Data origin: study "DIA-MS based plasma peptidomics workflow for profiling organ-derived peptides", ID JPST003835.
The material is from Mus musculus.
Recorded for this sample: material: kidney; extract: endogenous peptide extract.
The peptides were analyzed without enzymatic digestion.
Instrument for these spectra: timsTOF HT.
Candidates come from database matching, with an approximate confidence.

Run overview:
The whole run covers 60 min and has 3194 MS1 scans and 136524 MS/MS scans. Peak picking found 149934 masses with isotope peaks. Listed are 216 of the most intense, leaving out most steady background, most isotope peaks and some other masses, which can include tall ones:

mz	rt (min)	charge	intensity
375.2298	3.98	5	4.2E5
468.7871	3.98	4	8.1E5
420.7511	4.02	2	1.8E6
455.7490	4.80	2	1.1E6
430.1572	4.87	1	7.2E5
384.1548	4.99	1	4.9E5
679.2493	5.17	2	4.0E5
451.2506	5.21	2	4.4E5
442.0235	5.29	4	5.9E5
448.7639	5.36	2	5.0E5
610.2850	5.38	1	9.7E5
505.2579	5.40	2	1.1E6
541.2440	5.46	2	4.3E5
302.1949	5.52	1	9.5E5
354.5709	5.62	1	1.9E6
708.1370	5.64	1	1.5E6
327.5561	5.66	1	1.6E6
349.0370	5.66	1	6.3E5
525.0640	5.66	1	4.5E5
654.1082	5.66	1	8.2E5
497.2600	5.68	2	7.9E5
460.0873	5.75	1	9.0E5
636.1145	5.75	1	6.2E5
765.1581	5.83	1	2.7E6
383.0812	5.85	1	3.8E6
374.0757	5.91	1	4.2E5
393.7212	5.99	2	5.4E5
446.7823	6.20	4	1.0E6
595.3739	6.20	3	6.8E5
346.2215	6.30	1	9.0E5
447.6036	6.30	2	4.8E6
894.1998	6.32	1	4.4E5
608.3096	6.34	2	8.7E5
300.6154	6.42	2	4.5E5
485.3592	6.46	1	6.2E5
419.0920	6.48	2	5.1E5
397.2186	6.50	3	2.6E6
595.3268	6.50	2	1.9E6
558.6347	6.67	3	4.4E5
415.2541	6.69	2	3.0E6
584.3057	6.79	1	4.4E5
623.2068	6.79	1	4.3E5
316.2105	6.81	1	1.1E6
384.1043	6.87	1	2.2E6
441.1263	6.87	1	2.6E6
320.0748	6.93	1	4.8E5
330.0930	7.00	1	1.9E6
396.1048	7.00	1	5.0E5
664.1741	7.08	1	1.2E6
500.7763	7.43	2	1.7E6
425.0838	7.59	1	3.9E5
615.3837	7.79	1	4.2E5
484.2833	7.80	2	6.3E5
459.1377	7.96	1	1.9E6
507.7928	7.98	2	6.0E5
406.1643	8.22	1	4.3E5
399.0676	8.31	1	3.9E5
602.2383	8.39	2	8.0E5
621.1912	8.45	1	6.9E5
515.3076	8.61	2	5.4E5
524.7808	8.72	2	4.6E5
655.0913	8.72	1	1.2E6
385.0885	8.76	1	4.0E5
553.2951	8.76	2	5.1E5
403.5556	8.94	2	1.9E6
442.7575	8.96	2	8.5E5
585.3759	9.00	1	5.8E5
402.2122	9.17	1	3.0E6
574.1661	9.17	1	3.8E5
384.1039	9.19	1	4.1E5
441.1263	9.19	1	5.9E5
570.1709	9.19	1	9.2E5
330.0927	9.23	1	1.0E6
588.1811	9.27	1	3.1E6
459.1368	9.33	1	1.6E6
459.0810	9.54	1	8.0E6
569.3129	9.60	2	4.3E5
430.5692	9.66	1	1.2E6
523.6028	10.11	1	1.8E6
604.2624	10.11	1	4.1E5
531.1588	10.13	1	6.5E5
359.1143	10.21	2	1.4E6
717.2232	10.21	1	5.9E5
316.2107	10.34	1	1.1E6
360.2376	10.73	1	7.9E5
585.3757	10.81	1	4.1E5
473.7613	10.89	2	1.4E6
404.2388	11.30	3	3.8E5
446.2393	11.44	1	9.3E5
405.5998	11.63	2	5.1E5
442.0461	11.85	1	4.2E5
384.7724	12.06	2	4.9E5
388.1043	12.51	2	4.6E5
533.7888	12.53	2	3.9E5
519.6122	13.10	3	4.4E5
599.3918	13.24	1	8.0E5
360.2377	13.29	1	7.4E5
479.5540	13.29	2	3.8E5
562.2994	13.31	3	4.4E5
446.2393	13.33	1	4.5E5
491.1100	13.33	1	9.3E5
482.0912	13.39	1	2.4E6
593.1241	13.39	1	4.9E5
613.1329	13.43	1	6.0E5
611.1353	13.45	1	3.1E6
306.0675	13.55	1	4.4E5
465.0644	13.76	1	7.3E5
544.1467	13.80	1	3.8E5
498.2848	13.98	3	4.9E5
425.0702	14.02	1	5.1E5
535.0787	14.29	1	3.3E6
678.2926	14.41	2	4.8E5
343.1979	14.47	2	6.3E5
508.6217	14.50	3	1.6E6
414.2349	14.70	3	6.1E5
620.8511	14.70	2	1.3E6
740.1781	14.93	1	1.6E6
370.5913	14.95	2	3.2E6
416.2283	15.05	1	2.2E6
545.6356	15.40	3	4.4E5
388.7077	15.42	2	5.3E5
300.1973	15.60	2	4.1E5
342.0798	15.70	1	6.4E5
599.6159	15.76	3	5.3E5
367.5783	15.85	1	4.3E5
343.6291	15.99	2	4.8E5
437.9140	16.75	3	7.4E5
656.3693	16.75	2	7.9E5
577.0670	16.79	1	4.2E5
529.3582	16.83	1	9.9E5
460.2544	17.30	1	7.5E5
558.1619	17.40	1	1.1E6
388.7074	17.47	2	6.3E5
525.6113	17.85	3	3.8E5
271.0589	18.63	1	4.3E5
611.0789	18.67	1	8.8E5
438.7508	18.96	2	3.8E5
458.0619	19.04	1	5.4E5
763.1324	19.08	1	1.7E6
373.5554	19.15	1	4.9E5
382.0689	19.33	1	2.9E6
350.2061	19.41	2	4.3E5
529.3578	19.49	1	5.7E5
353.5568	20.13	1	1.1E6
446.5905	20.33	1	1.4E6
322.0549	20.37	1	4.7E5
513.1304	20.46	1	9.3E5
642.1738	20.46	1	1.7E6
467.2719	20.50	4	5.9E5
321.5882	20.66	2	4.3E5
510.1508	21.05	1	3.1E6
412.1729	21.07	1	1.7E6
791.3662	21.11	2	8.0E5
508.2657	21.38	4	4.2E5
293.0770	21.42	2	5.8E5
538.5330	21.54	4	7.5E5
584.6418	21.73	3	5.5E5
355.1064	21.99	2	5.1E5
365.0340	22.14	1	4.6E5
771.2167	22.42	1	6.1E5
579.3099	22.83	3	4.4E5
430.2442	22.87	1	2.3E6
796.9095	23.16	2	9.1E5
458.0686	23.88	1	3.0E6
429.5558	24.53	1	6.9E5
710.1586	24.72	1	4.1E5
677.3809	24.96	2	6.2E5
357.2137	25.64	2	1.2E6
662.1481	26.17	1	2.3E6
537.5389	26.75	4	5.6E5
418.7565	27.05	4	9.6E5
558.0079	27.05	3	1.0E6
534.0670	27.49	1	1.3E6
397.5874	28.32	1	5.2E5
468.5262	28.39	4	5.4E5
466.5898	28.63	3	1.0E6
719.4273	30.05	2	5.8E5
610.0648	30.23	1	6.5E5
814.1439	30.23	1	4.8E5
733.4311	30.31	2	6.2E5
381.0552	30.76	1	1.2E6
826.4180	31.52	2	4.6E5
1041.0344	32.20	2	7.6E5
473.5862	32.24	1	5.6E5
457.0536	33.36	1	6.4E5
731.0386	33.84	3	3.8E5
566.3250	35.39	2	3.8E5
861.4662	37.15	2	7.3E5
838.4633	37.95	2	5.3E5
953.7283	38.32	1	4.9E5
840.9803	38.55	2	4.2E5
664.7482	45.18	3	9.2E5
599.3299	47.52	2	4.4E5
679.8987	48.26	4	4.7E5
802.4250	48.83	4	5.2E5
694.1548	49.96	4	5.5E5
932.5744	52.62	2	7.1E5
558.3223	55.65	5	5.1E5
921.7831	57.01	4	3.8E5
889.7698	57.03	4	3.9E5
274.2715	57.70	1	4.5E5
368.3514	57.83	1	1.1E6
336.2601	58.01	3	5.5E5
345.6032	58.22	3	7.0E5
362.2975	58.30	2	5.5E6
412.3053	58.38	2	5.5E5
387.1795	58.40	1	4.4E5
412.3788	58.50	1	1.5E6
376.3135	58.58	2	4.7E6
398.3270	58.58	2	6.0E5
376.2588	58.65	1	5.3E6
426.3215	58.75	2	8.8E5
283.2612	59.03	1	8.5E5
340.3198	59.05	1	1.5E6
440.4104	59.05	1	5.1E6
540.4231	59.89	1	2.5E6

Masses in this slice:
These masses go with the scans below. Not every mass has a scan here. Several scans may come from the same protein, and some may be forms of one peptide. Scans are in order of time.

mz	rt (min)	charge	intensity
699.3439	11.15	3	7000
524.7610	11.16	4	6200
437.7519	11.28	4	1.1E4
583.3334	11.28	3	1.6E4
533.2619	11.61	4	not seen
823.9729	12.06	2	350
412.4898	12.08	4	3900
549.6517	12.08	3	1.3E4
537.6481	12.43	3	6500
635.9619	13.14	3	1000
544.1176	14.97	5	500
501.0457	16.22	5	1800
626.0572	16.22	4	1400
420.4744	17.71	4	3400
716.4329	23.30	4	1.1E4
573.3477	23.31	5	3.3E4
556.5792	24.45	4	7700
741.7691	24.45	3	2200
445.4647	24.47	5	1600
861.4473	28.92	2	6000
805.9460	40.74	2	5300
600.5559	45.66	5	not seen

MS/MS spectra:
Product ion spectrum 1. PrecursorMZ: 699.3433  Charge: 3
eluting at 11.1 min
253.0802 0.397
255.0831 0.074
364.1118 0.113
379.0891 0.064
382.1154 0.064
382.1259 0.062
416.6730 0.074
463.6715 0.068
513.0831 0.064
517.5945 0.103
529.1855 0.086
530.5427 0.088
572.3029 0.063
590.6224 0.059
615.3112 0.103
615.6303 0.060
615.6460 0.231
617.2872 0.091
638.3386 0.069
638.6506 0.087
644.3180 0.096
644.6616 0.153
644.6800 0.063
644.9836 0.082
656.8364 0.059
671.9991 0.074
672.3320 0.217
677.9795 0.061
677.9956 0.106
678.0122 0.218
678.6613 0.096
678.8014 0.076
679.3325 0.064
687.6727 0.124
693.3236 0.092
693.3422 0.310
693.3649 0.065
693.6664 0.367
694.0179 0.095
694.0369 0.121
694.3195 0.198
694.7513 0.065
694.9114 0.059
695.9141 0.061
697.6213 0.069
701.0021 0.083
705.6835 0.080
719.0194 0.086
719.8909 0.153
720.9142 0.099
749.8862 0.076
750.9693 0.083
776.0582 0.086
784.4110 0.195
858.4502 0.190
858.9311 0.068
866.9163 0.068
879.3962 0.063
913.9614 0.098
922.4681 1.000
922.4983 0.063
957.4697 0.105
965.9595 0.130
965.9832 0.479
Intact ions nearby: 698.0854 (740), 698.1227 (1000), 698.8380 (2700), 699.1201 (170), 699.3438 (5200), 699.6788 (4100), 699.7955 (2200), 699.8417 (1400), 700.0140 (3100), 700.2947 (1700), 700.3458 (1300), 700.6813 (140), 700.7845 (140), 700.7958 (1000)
Proposed sequence: QIRQGNTKQRIDEFESM[+15.9949]
Estimated confidence: fairly confident
Other possibilities: n/a
Source protein: Moesin (Msn, P26041)
Matched peaks:
y2 253.0802
y3-H2O 364.1118
y3 382.1259
y4 529.1855
precursor-H2O 3+ 693.3422
precursor-NH3 3+ 693.6664
b12 2+ 719.8909
b13 2+ 784.4110
b15-NH3 2+ 913.9614
b15 2+ 922.4681
b16-NH3 2+ 957.4697
b16 2+ 965.9832

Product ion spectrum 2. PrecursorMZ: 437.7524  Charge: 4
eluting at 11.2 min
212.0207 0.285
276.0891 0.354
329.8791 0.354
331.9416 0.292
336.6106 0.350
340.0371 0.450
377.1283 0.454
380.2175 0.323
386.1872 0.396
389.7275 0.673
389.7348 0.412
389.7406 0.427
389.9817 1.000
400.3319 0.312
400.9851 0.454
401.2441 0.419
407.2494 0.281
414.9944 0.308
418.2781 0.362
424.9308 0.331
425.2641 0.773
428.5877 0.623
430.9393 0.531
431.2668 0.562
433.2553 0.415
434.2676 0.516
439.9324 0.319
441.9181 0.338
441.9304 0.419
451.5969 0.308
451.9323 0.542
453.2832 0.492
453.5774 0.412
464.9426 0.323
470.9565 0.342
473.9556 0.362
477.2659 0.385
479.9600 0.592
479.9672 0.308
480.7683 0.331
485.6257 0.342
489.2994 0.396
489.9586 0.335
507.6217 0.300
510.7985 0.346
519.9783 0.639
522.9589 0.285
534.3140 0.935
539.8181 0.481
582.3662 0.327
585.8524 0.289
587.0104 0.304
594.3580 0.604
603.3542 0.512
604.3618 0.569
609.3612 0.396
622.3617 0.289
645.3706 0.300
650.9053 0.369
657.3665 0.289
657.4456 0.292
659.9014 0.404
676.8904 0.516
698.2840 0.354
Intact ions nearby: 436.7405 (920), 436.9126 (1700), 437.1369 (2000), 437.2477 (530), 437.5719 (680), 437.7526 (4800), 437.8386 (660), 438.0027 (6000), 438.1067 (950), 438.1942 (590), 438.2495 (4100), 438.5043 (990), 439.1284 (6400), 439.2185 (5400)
Proposed sequence: HLRKLEKDGKIFYT
Estimated confidence: fairly confident
Other possibilities: n/a
Source protein: Endoribonuclease LACTB2 (Lactb2, Q99KR3)
Matched peaks:
b3 407.2494
precursor-H2O 4+ 433.2553
b7 2+ 453.2832
y8-H2O 2+ 477.2659
b12 3+ 489.2994
b8 2+ 510.7985
b10-H2O 2+ 594.3580
b10 2+ 603.3542
b11-H2O 2+ 650.9053
b11 2+ 659.9014

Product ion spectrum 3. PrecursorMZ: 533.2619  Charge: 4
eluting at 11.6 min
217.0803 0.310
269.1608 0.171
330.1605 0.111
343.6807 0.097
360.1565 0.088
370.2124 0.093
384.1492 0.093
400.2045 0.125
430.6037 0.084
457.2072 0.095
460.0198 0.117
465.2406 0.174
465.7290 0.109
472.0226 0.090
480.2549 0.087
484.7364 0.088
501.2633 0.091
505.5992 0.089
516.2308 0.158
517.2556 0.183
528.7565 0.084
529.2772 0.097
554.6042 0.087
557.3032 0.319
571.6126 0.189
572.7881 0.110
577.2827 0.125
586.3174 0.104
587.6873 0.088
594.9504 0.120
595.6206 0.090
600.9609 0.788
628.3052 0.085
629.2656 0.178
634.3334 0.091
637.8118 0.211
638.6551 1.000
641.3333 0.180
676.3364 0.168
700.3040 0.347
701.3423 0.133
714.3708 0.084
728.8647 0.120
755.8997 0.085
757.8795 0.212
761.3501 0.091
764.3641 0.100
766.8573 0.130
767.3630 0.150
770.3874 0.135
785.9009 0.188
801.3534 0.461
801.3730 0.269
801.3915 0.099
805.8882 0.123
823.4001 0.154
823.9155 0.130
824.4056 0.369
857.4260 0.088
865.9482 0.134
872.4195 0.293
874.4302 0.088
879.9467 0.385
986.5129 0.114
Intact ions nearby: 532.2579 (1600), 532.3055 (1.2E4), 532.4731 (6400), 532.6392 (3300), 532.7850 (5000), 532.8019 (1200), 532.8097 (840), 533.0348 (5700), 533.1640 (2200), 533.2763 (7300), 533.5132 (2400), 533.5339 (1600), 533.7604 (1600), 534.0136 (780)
Proposed sequence: SELANARDESKKTANDMIH
Estimated confidence: confident
Other possibilities: n/a
Source protein: Moesin (Msn, P26041)
Matched peaks:
b2 217.0803
y2 269.1608
b3 330.1605
internal-DMI 360.1565
y3 400.2045
b14 3+ 501.2633
precursor-H2O 4+ 528.7565
y9 2+ 529.2772
y10 2+ 572.7881
y15 3+ 577.2827
y16 3+ 600.9609
y11-H2O 2+ 628.3052
y5 629.2656
y17 3+ 638.6551
y6 700.3040
y13-NH3 2+ 764.3641
y7 801.3534
b8 857.4260

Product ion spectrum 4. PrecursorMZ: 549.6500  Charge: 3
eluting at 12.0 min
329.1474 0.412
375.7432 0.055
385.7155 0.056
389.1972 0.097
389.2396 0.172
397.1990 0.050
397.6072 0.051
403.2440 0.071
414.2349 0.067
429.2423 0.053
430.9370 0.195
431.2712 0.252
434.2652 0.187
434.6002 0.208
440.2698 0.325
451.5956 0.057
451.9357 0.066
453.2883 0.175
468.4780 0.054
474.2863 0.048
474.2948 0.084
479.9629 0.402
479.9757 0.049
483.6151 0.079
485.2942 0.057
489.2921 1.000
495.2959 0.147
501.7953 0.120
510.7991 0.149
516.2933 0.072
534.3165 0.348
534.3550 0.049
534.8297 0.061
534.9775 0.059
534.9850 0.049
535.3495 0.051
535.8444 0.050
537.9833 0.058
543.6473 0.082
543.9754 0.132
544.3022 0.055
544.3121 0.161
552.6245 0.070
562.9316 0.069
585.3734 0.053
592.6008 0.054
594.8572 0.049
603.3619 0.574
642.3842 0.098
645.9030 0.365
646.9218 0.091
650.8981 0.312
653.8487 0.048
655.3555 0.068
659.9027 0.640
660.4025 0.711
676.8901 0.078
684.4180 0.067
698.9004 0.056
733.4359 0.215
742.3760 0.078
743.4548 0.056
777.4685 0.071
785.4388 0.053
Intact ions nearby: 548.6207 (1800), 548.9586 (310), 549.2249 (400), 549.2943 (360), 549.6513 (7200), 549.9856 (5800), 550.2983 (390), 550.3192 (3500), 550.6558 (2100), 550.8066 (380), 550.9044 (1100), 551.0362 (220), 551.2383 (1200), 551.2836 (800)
Relative to scan 2, this peptide measures about 101.05 Da lighter. Shared peaks include scan 2's b7 2+, b8 2+, b10 2+ and b11 2+.
Proposed sequence: HLRKLEKDGKIFY
Estimated confidence: confident
Other possibilities: n/a
Source protein: Endoribonuclease LACTB2 (Lactb2, Q99KR3)
Matched peaks:
y2 329.1474
b6 2+ 389.2396
y10 3+ 414.2349
internal-KDGK 429.2423
b7 2+ 453.2883
b8-H2O 2+ 501.7953
b8 2+ 510.7991
b4 535.3495
precursor-H2O 3+ 543.6473
precursor-NH3 3+ 543.9754
precursor-NH3 3+ isotope 544.3121
b10-NH3 2+ 594.8572
b10 2+ 603.3619
b11-H2O 2+ 650.8981
b11 2+ 659.9027
b11 2+ isotope 660.4025
y11 2+ 698.9004
b12 2+ 733.4359
y6 742.3760
b6 777.4685

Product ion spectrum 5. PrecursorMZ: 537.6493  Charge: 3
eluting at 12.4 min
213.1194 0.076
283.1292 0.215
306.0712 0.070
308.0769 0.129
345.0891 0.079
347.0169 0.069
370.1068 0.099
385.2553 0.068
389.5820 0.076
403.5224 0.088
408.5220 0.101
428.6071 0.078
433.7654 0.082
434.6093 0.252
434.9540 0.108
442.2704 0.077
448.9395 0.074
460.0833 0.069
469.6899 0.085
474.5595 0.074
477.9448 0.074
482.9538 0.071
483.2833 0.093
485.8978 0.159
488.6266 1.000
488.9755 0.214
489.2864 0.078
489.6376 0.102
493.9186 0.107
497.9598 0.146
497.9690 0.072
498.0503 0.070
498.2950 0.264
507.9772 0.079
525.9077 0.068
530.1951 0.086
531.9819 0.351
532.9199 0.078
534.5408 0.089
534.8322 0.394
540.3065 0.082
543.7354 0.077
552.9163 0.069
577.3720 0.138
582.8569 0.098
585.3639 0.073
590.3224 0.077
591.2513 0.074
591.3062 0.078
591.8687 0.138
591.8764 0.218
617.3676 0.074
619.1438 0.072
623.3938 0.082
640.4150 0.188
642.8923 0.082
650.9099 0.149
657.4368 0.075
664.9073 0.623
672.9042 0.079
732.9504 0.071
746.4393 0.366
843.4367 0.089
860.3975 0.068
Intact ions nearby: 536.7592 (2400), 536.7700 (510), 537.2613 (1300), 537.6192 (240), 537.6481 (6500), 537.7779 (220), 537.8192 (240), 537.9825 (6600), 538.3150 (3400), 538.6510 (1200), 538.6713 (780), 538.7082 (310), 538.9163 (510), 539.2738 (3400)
Proposed sequence: LRKLEKDGKIFYT
Estimated confidence: confident
Other possibilities: n/a
Source protein: Endoribonuclease LACTB2 (Lactb2, Q99KR3)
Matched peaks:
y2 283.1292
b7 2+ 442.2704
b9 2+ 534.8322
b10-NH3 2+ 582.8569
b5-NH3 623.3938
b5 640.4150
b11 2+ 664.9073
b12 2+ 746.4393

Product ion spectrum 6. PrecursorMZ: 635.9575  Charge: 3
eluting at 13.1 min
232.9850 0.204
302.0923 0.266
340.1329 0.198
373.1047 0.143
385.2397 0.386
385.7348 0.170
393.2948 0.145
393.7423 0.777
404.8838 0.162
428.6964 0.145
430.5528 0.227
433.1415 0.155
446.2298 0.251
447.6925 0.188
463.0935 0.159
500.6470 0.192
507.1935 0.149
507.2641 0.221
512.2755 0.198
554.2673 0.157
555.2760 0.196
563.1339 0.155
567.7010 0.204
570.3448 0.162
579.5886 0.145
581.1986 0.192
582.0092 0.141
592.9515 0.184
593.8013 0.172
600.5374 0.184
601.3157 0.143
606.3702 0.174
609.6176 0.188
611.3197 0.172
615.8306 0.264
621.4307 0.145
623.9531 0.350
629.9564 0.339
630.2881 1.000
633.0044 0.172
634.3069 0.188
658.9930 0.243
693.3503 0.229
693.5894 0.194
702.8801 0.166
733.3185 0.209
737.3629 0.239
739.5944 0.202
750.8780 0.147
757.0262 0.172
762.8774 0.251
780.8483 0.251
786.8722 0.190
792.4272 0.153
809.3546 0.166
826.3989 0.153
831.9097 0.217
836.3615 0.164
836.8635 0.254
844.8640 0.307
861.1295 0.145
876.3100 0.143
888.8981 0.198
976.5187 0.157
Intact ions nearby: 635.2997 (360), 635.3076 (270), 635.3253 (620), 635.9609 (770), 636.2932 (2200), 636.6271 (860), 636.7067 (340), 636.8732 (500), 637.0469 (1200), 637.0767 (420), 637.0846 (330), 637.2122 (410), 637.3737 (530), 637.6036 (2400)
Proposed sequence: EDGMEDDRGDLRVEAKA
Estimated confidence: fairly confident
Other possibilities: n/a
Source protein: Reduced folate transporter (Slc19a1, P41438)
Matched peaks:
b3 302.0923
y7 2+ 393.7423
b4 433.1415
precursor-H2O 3+ 629.9564
precursor-NH3 3+ 630.2881
y13 2+ 737.3629
b14 2+ 809.3546
b15-NH3 2+ 836.3615
b15-NH3 2+ isotope 836.8635
b15 2+ 844.8640
y16 2+ 888.8981

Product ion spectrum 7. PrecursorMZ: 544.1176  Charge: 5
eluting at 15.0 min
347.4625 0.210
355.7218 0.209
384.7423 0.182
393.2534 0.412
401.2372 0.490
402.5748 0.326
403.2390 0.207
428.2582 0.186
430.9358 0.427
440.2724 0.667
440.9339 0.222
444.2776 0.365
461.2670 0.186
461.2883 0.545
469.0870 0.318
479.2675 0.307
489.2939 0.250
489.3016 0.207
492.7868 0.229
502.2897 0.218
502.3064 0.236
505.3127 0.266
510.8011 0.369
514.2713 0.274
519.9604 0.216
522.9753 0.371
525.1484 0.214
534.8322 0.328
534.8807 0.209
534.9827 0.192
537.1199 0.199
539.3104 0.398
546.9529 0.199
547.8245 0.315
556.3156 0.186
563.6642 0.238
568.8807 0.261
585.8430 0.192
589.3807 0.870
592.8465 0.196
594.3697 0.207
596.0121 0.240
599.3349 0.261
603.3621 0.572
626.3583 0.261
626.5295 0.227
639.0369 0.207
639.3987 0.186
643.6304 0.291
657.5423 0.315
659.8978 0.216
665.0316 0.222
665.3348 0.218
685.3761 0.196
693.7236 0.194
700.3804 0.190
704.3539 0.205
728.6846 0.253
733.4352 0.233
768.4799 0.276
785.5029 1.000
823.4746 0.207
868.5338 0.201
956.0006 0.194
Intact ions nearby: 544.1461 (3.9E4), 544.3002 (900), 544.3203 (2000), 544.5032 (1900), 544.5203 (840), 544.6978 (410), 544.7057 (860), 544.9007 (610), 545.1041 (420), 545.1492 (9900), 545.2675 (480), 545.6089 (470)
Relative to scan 2, this peptide measures about 968.57 Da heavier. Recurring here: scan 2's b8 2+, b10 2+, b11 2+ and b12 3+.
Proposed sequence: HLRKLEKDGKIFYTTTPVKKWK
Estimated confidence: fairly confident
Other possibilities: n/a
Source protein: Endoribonuclease LACTB2 (Lactb2, Q99KR3)
Matched peaks:
y6-NH3 2+ 384.7423
y6 2+ 393.2534
b10 3+ 402.5748
b11 3+ 440.2724
b7-H2O 2+ 444.2776
y3 461.2883
b12 3+ 489.2939
b8-NH3 2+ 502.2897
b8 2+ 510.8011
b9 2+ 539.3104
y4 589.3807
b10 2+ 603.3621
y10 2+ 626.3583
internal-PVKKW 639.3987
b11 2+ 659.8978
b12 2+ 733.4352
y6-NH3 768.4799
y6 785.5029
y7-H2O 868.5338

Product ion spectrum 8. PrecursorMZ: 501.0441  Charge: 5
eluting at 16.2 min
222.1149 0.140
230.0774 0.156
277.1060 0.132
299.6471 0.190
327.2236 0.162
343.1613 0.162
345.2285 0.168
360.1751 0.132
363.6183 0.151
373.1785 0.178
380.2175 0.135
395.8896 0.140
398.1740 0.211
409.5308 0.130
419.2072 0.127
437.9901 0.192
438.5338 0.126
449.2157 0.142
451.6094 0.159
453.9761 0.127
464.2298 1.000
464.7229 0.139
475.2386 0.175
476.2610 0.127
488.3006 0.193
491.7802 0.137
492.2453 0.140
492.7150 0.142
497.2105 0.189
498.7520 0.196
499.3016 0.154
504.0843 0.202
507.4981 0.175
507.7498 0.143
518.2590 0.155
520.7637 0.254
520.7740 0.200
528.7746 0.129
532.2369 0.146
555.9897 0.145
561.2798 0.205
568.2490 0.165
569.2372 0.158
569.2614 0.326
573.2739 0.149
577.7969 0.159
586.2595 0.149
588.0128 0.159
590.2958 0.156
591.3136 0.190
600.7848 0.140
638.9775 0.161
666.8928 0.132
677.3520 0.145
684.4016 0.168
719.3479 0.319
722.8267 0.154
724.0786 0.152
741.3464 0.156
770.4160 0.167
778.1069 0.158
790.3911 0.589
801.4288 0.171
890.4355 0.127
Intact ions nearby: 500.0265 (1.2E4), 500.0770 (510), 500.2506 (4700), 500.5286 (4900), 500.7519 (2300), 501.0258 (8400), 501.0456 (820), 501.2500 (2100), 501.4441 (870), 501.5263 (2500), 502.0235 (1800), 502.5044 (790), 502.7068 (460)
Proposed sequence: NARDESKKTANDMIHAENMRLG
Estimated confidence: fairly confident
Other possibilities: n/a
Source protein: Moesin (Msn, P26041)
Matched peaks:
y3 345.2285
y6 2+ 360.1751
y8 2+ 464.2298
y4 476.2610
y9 2+ 520.7740
b5-H2O 568.2490
b5-NH3 569.2372
y5-NH3 573.2739
b5 586.2595
y6 719.3479
b13-NH3 2+ 722.8267
y7 790.3911

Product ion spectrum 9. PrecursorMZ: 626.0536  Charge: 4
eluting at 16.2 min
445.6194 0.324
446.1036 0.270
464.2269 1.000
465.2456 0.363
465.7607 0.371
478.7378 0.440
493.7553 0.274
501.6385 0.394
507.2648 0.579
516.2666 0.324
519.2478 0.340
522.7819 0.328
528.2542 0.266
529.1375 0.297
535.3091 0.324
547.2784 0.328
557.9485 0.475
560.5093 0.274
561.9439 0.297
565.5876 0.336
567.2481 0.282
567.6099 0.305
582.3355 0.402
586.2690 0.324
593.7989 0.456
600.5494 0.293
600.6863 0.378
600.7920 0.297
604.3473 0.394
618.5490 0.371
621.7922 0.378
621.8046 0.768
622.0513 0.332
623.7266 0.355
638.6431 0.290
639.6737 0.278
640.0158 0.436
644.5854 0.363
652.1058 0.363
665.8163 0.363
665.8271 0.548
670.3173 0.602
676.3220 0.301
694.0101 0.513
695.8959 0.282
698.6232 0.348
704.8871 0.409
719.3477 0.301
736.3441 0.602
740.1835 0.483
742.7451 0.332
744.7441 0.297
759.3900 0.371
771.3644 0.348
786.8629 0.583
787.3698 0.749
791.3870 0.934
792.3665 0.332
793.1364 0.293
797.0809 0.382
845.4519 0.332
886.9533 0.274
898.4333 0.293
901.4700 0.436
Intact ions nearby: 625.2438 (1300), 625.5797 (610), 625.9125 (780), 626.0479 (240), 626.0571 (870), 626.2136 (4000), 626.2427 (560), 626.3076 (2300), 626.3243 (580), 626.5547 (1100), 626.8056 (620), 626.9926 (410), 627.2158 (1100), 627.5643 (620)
Same neutral mass as scan 8, in a different charge state and at about the same time. Shared peaks include scan 8's b5, y6 and y8 2+.
Proposed sequence: NARDESKKTANDMIHAENMRLG
Estimated confidence: fairly confident
Other possibilities: n/a
Source protein: Moesin (Msn, P26041)
Matched peaks:
y8 2+ 464.2269
b8 2+ 465.2456
y15 3+ 567.6099
b5 586.2690
precursor-NH3 4+ 621.8046
precursor-NH3 4+ isotope 622.0513
b12 2+ 665.8163
y6 719.3477
y13 2+ 736.3441
y14 2+ 786.8629
y14 2+ isotope 787.3698

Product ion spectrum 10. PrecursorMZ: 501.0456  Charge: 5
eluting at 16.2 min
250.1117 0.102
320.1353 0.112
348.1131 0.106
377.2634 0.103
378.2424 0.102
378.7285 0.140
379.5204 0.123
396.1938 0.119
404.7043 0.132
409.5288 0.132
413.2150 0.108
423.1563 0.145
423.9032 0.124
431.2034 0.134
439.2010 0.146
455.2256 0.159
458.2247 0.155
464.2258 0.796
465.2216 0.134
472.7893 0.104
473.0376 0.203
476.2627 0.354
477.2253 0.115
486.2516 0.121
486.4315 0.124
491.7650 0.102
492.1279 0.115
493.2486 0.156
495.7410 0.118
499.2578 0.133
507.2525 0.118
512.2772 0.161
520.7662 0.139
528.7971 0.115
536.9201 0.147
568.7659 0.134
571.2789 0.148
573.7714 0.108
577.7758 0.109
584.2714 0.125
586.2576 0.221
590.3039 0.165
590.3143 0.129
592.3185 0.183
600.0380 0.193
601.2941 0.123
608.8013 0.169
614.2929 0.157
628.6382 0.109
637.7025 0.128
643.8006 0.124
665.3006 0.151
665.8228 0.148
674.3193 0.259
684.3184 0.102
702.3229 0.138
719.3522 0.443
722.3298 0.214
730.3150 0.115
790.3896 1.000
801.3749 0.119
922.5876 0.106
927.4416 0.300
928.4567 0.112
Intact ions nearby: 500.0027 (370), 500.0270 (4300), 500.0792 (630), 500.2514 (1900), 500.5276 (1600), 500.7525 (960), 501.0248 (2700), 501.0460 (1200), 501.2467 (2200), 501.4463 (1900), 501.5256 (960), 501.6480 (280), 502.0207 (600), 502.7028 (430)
Same neutral mass as scan 9, in a different charge state and at about the same time. The peaks in common include scan 9's b5, b12 2+, y6 and y8 2+.
Proposed sequence: NARDESKKTANDMIHAENMRLG
Estimated confidence: fairly confident
Other possibilities: n/a
Source protein: Moesin (Msn, P26041)
Matched peaks:
b4-H2O 439.2010
y8-H2O 2+ 455.2256
y8 2+ 464.2258
y4 476.2627
b9-NH3 2+ 507.2525
y9 2+ 520.7662
b15 3+ 571.2789
y10-NH3 2+ 577.7758
b5 586.2576
y5 590.3039
y11 2+ 643.8006
b12 2+ 665.8228
y6-NH3 702.3229
y6 719.3522
b13-H2O 2+ 722.3298
y7 790.3896
b7 801.3749
y8 927.4416

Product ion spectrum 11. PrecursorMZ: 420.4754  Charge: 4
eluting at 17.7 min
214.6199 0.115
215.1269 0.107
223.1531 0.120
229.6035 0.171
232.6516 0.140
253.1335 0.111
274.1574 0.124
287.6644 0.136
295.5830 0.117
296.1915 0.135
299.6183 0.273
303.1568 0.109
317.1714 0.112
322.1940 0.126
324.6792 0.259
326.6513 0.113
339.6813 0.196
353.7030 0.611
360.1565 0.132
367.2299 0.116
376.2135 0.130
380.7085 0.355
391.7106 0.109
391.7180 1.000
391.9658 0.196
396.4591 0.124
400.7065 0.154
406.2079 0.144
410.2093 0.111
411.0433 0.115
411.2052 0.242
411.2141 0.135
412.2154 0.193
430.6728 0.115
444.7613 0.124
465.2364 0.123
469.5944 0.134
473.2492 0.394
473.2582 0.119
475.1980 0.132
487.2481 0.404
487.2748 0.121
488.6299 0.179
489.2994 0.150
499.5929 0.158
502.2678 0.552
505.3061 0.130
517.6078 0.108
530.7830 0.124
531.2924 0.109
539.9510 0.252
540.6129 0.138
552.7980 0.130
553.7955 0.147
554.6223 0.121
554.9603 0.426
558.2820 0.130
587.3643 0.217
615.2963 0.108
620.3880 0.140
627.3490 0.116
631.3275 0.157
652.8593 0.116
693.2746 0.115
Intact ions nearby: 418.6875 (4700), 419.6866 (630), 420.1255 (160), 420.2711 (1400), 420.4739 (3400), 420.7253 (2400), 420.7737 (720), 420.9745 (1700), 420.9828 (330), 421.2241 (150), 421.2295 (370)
Proposed sequence: RRDFTPAELRRFD
Estimated confidence: fairly confident
Other possibilities: n/a
Source protein: Membrane-associated progesterone receptor component 1 (Pgrmc1, O55022)
Matched peaks:
b3 2+ 214.6199
y5 2+ 353.7030
b3-NH3 411.2141
b8 2+ 487.2481
y8 2+ 502.2678
y9 2+ 552.7980
b4-NH3 558.2820

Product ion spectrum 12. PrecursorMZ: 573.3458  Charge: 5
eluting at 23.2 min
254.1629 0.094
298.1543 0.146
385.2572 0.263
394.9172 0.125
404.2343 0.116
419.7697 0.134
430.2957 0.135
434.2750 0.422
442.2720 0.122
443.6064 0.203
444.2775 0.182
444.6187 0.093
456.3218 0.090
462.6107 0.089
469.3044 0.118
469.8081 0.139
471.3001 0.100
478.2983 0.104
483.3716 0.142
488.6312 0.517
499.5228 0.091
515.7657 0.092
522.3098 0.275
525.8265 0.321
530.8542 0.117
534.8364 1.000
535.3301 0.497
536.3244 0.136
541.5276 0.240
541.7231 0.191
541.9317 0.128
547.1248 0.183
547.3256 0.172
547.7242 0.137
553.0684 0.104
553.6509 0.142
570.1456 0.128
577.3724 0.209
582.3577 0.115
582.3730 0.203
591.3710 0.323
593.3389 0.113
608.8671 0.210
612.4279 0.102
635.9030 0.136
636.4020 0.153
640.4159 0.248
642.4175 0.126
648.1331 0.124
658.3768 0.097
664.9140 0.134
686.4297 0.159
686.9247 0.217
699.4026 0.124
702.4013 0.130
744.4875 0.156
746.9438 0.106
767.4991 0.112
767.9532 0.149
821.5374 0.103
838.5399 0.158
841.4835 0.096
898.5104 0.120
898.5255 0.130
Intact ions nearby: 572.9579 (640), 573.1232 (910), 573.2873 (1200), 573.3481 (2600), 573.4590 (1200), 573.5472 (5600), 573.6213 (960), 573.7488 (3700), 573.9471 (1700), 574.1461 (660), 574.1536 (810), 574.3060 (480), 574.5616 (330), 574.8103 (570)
Relative to scan 5, the neutral mass is about 1251.77 Da heavier. Shared peaks include scan 5's b5, b7 2+, b9 2+ and b11 2+.
Proposed sequence: LRKLEKDGKIFYTTTPVKKWKAVL
Estimated confidence: fairly confident
Other possibilities: n/a
Source protein: Endoribonuclease LACTB2 (Lactb2, Q99KR3)
Matched peaks:
y4 430.2957
b7 2+ 442.2720
b11 3+ 443.6064
b9-H2O 2+ 525.8265
b9 2+ 534.8364
b10-H2O 2+ 582.3730
b10 2+ 591.3710
y11 2+ 635.9030
y11 2+ isotope 636.4020
b5 640.4159
b11 2+ 664.9140
y12 2+ 686.4297
y6 744.4875
internal-PVKKWK 767.4991
y13 2+ 767.9532
y14 2+ 841.4835

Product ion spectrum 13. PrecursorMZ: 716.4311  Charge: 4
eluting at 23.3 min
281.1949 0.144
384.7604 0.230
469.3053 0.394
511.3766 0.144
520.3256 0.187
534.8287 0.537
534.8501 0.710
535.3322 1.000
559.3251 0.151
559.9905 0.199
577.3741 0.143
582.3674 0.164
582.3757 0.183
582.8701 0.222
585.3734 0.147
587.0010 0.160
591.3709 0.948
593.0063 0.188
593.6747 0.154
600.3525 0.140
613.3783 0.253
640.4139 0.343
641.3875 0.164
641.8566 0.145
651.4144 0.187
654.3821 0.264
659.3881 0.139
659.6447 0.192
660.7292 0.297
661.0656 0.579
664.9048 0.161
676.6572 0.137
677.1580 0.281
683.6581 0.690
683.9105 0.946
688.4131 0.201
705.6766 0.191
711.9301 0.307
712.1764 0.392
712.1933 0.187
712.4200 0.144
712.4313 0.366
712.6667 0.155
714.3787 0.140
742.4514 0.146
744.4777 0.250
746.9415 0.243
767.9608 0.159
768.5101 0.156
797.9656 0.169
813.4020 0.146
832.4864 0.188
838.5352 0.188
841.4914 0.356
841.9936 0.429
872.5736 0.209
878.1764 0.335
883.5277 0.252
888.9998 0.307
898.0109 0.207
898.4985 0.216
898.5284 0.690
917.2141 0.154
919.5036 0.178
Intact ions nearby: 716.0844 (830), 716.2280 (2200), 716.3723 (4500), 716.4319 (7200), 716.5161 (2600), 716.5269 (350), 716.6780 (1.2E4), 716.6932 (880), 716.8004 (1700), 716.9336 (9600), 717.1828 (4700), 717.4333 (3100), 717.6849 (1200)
The same neutral mass as scan 12, at another charge and at about the same time. The peaks in common include scan 12's b5, b9 2+, b10 2+, b11 2+, y6, y13 2+ and y14 2+.
Proposed sequence: LRKLEKDGKIFYTTTPVKKWKAVL
Estimated confidence: confident
Other possibilities: n/a
Source protein: Endoribonuclease LACTB2 (Lactb2, Q99KR3)
Matched peaks:
b6 2+ 384.7604
b4 511.3766
b9 2+ 534.8287
y9 2+ 534.8501
b10-H2O 2+ 582.3674
b10-NH3 2+ 582.8701
y10 2+ 585.3734
b10 2+ 591.3709
b5 640.4139
y17 3+ 660.7292
y17 3+ isotope 661.0656
b11 2+ 664.9048
precursor-H2O 4+ 711.9301
precursor-NH3 4+ 712.1764
precursor-NH3 4+ isotope 712.4313
y6 744.4777
y13 2+ 767.9608
b6 768.5101
y14-H2O 2+ 832.4864
y14 2+ 841.4914
y14 2+ isotope 841.9936
y7 872.5736
b22 3+ 878.1764
b7 883.5277
b15-H2O 2+ 888.9998
b15 2+ 898.0109
y23 3+ 917.2141

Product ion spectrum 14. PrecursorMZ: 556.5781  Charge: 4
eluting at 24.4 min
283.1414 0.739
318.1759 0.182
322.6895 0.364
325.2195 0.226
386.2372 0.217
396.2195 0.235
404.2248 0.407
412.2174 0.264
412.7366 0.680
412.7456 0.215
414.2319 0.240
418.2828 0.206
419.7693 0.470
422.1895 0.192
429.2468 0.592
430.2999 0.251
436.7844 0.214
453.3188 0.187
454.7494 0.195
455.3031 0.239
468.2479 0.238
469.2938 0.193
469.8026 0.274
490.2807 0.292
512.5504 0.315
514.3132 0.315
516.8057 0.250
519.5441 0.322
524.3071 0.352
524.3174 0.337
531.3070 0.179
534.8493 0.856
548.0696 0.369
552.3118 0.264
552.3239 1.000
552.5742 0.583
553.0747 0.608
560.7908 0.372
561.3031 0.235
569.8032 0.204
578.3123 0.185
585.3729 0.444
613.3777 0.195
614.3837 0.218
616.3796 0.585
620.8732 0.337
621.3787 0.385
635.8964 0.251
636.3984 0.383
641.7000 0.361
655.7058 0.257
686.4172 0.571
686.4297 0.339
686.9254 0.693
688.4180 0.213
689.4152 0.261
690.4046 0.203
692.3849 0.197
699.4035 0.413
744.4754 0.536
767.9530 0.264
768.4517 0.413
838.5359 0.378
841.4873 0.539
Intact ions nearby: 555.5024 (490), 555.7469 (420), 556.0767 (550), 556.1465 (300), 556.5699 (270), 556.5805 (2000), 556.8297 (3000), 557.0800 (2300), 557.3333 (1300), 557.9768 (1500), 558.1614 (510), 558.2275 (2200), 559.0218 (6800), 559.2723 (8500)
Against scan 12, this peptide measures about 639.41 Da lighter. The peaks in common include that scan's y4, y6, y11 2+, y12 2+, y13 2+ and y14 2+.
Proposed sequence: KDGKIFYTTTPVKKWKAVL
Estimated confidence: confident
Other possibilities: n/a
Source protein: Endoribonuclease LACTB2 (Lactb2, Q99KR3)
Matched peaks:
b3-H2O 283.1414
b4-NH3 412.2174
internal-DGKI 414.2319
b4 429.2468
y4 430.2999
y7 2+ 436.7844
internal-PVKK 453.3188
b8-H2O 2+ 468.2479
internal-KWKA 514.3132
b5-H2O 524.3174
y9 2+ 534.8493
precursor-NH3 4+ 552.3239
precursor-NH3 4+ isotope 552.5742
y10 2+ 585.3729
y5 616.3796
y11 2+ 635.8964
y11 2+ isotope 636.3984
y12 2+ 686.4172
y6 744.4754
y13 2+ 767.9530
y13 2+ isotope 768.4517
y14 2+ 841.4873

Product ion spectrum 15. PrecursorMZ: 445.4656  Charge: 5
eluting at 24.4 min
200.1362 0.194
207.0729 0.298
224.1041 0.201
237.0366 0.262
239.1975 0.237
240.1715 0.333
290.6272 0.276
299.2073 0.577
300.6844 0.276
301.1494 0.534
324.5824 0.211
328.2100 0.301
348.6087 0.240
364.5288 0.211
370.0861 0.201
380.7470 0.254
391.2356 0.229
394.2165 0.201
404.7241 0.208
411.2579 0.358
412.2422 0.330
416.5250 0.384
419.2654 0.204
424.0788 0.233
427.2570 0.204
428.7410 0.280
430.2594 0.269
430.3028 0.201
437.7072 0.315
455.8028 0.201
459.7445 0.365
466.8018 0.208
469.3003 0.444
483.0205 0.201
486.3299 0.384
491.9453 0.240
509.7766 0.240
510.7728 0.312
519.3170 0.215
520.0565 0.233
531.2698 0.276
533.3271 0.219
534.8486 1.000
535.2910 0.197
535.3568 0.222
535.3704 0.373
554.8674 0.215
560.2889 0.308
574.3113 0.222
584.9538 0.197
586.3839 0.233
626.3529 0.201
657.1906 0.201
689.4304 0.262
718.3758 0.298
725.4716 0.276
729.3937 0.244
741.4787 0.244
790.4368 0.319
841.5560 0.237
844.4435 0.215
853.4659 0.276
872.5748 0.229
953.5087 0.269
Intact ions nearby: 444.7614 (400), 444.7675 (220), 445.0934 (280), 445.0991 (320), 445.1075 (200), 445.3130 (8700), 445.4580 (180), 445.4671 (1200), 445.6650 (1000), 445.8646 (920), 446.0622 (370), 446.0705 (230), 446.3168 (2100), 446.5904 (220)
Proposed sequence: KDGKIFYTTTPVKKWKAVL
Estimated confidence: fairly confident
Other possibilities: n/a
Source protein: Endoribonuclease LACTB2 (Lactb2, Q99KR3)
Matched peaks:
b3 301.1494
y4 430.3028
y8 2+ 486.3299
y9 2+ 534.8486
y7 872.5748
b8 953.5087

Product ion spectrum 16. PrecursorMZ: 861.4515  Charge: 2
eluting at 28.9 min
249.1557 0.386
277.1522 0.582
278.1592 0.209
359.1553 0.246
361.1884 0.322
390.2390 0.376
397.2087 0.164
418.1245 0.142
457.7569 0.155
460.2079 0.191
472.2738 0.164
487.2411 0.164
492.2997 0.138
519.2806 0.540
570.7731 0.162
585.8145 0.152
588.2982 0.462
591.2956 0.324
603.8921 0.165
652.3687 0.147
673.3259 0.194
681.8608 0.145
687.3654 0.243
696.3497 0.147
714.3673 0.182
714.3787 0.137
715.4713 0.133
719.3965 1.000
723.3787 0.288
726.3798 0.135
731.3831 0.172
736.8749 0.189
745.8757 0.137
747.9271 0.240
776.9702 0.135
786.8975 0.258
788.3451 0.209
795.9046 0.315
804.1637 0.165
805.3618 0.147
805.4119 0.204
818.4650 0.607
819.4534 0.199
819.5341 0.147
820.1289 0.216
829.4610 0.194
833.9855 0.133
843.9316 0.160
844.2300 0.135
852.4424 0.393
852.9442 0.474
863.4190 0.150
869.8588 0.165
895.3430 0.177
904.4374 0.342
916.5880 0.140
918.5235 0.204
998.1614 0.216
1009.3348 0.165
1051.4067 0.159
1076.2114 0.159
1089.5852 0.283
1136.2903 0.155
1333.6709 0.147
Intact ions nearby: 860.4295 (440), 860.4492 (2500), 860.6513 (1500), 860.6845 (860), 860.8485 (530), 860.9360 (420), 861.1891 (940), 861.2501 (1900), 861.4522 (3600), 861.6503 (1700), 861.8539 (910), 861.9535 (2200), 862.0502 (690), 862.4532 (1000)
Proposed sequence: IYIENGDVVKTEGATL
Estimated confidence: confident
Other possibilities: n/a
Source protein: Endoribonuclease LACTB2 (Lactb2, Q99KR3)
Matched peaks:
a2 249.1557
b2 277.1522
internal-TEGA 359.1553
b3 390.2390
b4 519.2806
y6 591.2956
b6-NH3 673.3259
y14-H2O 2+ 714.3673
y7 719.3965
y14 2+ 723.3787
b14-NH3 2+ 736.8749
b15-H2O 2+ 786.8975
b7-NH3 788.3451
b15 2+ 795.9046
b7 805.3618
y8 818.4650
precursor-H2O 2+ 852.4424
precursor-NH3 2+ 852.9442
b8 904.4374
y11 1089.5852

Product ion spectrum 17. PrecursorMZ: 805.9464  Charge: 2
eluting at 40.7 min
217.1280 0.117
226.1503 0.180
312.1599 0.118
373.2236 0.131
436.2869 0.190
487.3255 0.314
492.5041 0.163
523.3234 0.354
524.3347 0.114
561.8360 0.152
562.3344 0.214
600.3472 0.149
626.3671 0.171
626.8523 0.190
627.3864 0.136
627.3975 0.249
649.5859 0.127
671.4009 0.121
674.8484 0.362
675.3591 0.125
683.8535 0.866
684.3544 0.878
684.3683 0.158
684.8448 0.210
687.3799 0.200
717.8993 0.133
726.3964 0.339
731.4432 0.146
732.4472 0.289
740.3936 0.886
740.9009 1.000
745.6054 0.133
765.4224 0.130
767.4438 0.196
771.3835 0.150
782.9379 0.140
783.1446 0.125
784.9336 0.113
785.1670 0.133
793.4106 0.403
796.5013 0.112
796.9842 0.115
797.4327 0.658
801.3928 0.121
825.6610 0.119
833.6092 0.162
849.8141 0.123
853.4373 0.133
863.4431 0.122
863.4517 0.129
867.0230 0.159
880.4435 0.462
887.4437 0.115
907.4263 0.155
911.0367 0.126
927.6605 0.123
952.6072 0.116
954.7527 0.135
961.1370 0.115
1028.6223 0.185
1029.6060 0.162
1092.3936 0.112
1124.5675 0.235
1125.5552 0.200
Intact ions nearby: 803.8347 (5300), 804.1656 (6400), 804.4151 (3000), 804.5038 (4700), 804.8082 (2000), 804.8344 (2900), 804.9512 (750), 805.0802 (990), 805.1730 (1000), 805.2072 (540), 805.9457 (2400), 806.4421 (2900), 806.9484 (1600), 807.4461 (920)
Proposed sequence: [+42.0106]-ADEPKPISPFKNLL
Estimated confidence: confident
Other possibilities: n/a
Source protein: Mitochondrial carnitine/acylcarnitine carrier protein (Slc25a20, Q9Z2Z6)
Matched peaks:
internal-PFK 373.2236
y4 487.3255
internal-PKPIS 523.3234
y11 2+ 627.3864
b12-H2O 2+ 674.8484
b12 2+ 683.8535
b12 2+ isotope 684.3544
y6 731.4432
b13 2+ 740.3936
y13-NH3 2+ 740.9009
b7 793.4106
precursor-NH3 2+ 797.4327
b8 880.4435
y9 1028.6223
b10 1124.5675

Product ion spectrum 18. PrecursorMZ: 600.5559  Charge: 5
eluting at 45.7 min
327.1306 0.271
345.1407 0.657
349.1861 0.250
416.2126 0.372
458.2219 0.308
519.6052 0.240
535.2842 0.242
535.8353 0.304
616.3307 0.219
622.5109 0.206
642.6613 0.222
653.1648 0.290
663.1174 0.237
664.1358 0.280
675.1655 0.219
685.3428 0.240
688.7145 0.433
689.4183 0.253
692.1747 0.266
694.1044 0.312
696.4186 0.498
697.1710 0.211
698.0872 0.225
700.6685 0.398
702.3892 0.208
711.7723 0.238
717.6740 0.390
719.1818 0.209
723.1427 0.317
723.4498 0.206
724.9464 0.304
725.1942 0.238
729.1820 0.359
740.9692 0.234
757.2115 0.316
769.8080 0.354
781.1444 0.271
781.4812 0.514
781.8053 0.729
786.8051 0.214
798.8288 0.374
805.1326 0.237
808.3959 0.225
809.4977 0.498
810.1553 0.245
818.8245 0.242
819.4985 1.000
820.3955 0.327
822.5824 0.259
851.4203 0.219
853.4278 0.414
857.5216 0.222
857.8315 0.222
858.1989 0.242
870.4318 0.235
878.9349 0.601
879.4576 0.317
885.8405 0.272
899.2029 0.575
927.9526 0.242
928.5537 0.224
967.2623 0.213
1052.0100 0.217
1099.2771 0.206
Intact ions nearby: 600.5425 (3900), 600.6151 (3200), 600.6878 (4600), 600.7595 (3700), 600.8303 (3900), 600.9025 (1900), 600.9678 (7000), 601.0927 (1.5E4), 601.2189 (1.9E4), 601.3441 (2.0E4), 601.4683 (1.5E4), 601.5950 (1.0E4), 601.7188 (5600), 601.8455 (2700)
Proposed sequence: unassigned

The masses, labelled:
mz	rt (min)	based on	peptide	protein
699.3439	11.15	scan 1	QIRQGNTKQRIDEFESM[+15.9949]	Msn
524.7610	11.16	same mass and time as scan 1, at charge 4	QIRQGNTKQRIDEFESM[+15.9949]	Msn
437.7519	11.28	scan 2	HLRKLEKDGKIFYT	Lactb2
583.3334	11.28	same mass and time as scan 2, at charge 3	HLRKLEKDGKIFYT	Lactb2
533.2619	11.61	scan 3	SELANARDESKKTANDMIH	Msn
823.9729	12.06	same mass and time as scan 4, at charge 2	HLRKLEKDGKIFY	Lactb2
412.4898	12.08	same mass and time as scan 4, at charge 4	HLRKLEKDGKIFY	Lactb2
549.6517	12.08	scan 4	HLRKLEKDGKIFY	Lactb2
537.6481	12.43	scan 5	LRKLEKDGKIFYT	Lactb2
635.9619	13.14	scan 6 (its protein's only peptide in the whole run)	EDGMEDDRGDLRVEAKA	Slc19a1 (rests on one peptide)
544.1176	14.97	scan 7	HLRKLEKDGKIFYTTTPVKKWK	Lactb2
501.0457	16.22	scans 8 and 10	NARDESKKTANDMIHAENMRLG	Msn
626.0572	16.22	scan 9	NARDESKKTANDMIHAENMRLG	Msn
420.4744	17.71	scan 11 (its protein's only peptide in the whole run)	RRDFTPAELRRFD	Pgrmc1 (rests on one peptide)
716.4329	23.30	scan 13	LRKLEKDGKIFYTTTPVKKWKAVL	Lactb2
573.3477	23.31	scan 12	LRKLEKDGKIFYTTTPVKKWKAVL	Lactb2
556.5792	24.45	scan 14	KDGKIFYTTTPVKKWKAVL	Lactb2
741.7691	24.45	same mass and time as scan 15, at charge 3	KDGKIFYTTTPVKKWKAVL	Lactb2
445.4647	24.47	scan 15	KDGKIFYTTTPVKKWKAVL	Lactb2
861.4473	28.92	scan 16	IYIENGDVVKTEGATL	Lactb2
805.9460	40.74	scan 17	[+42.0106]-ADEPKPISPFKNLL	Slc25a20
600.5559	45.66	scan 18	unassigned	-

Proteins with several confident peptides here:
- Scans 1, 3, 8, 9 and 10: 3 peptides of Moesin (Msn, P26041). These scans cover residues 527-552 and 561-577 of its 577 residues.
- Scans 2, 4, 5, 7, 12, 13, 14, 15 and 16: 7 peptides of Endoribonuclease LACTB2 (Lactb2, Q99KR3). These scans cover residues 122-137 and 264-288 of its 288 residues.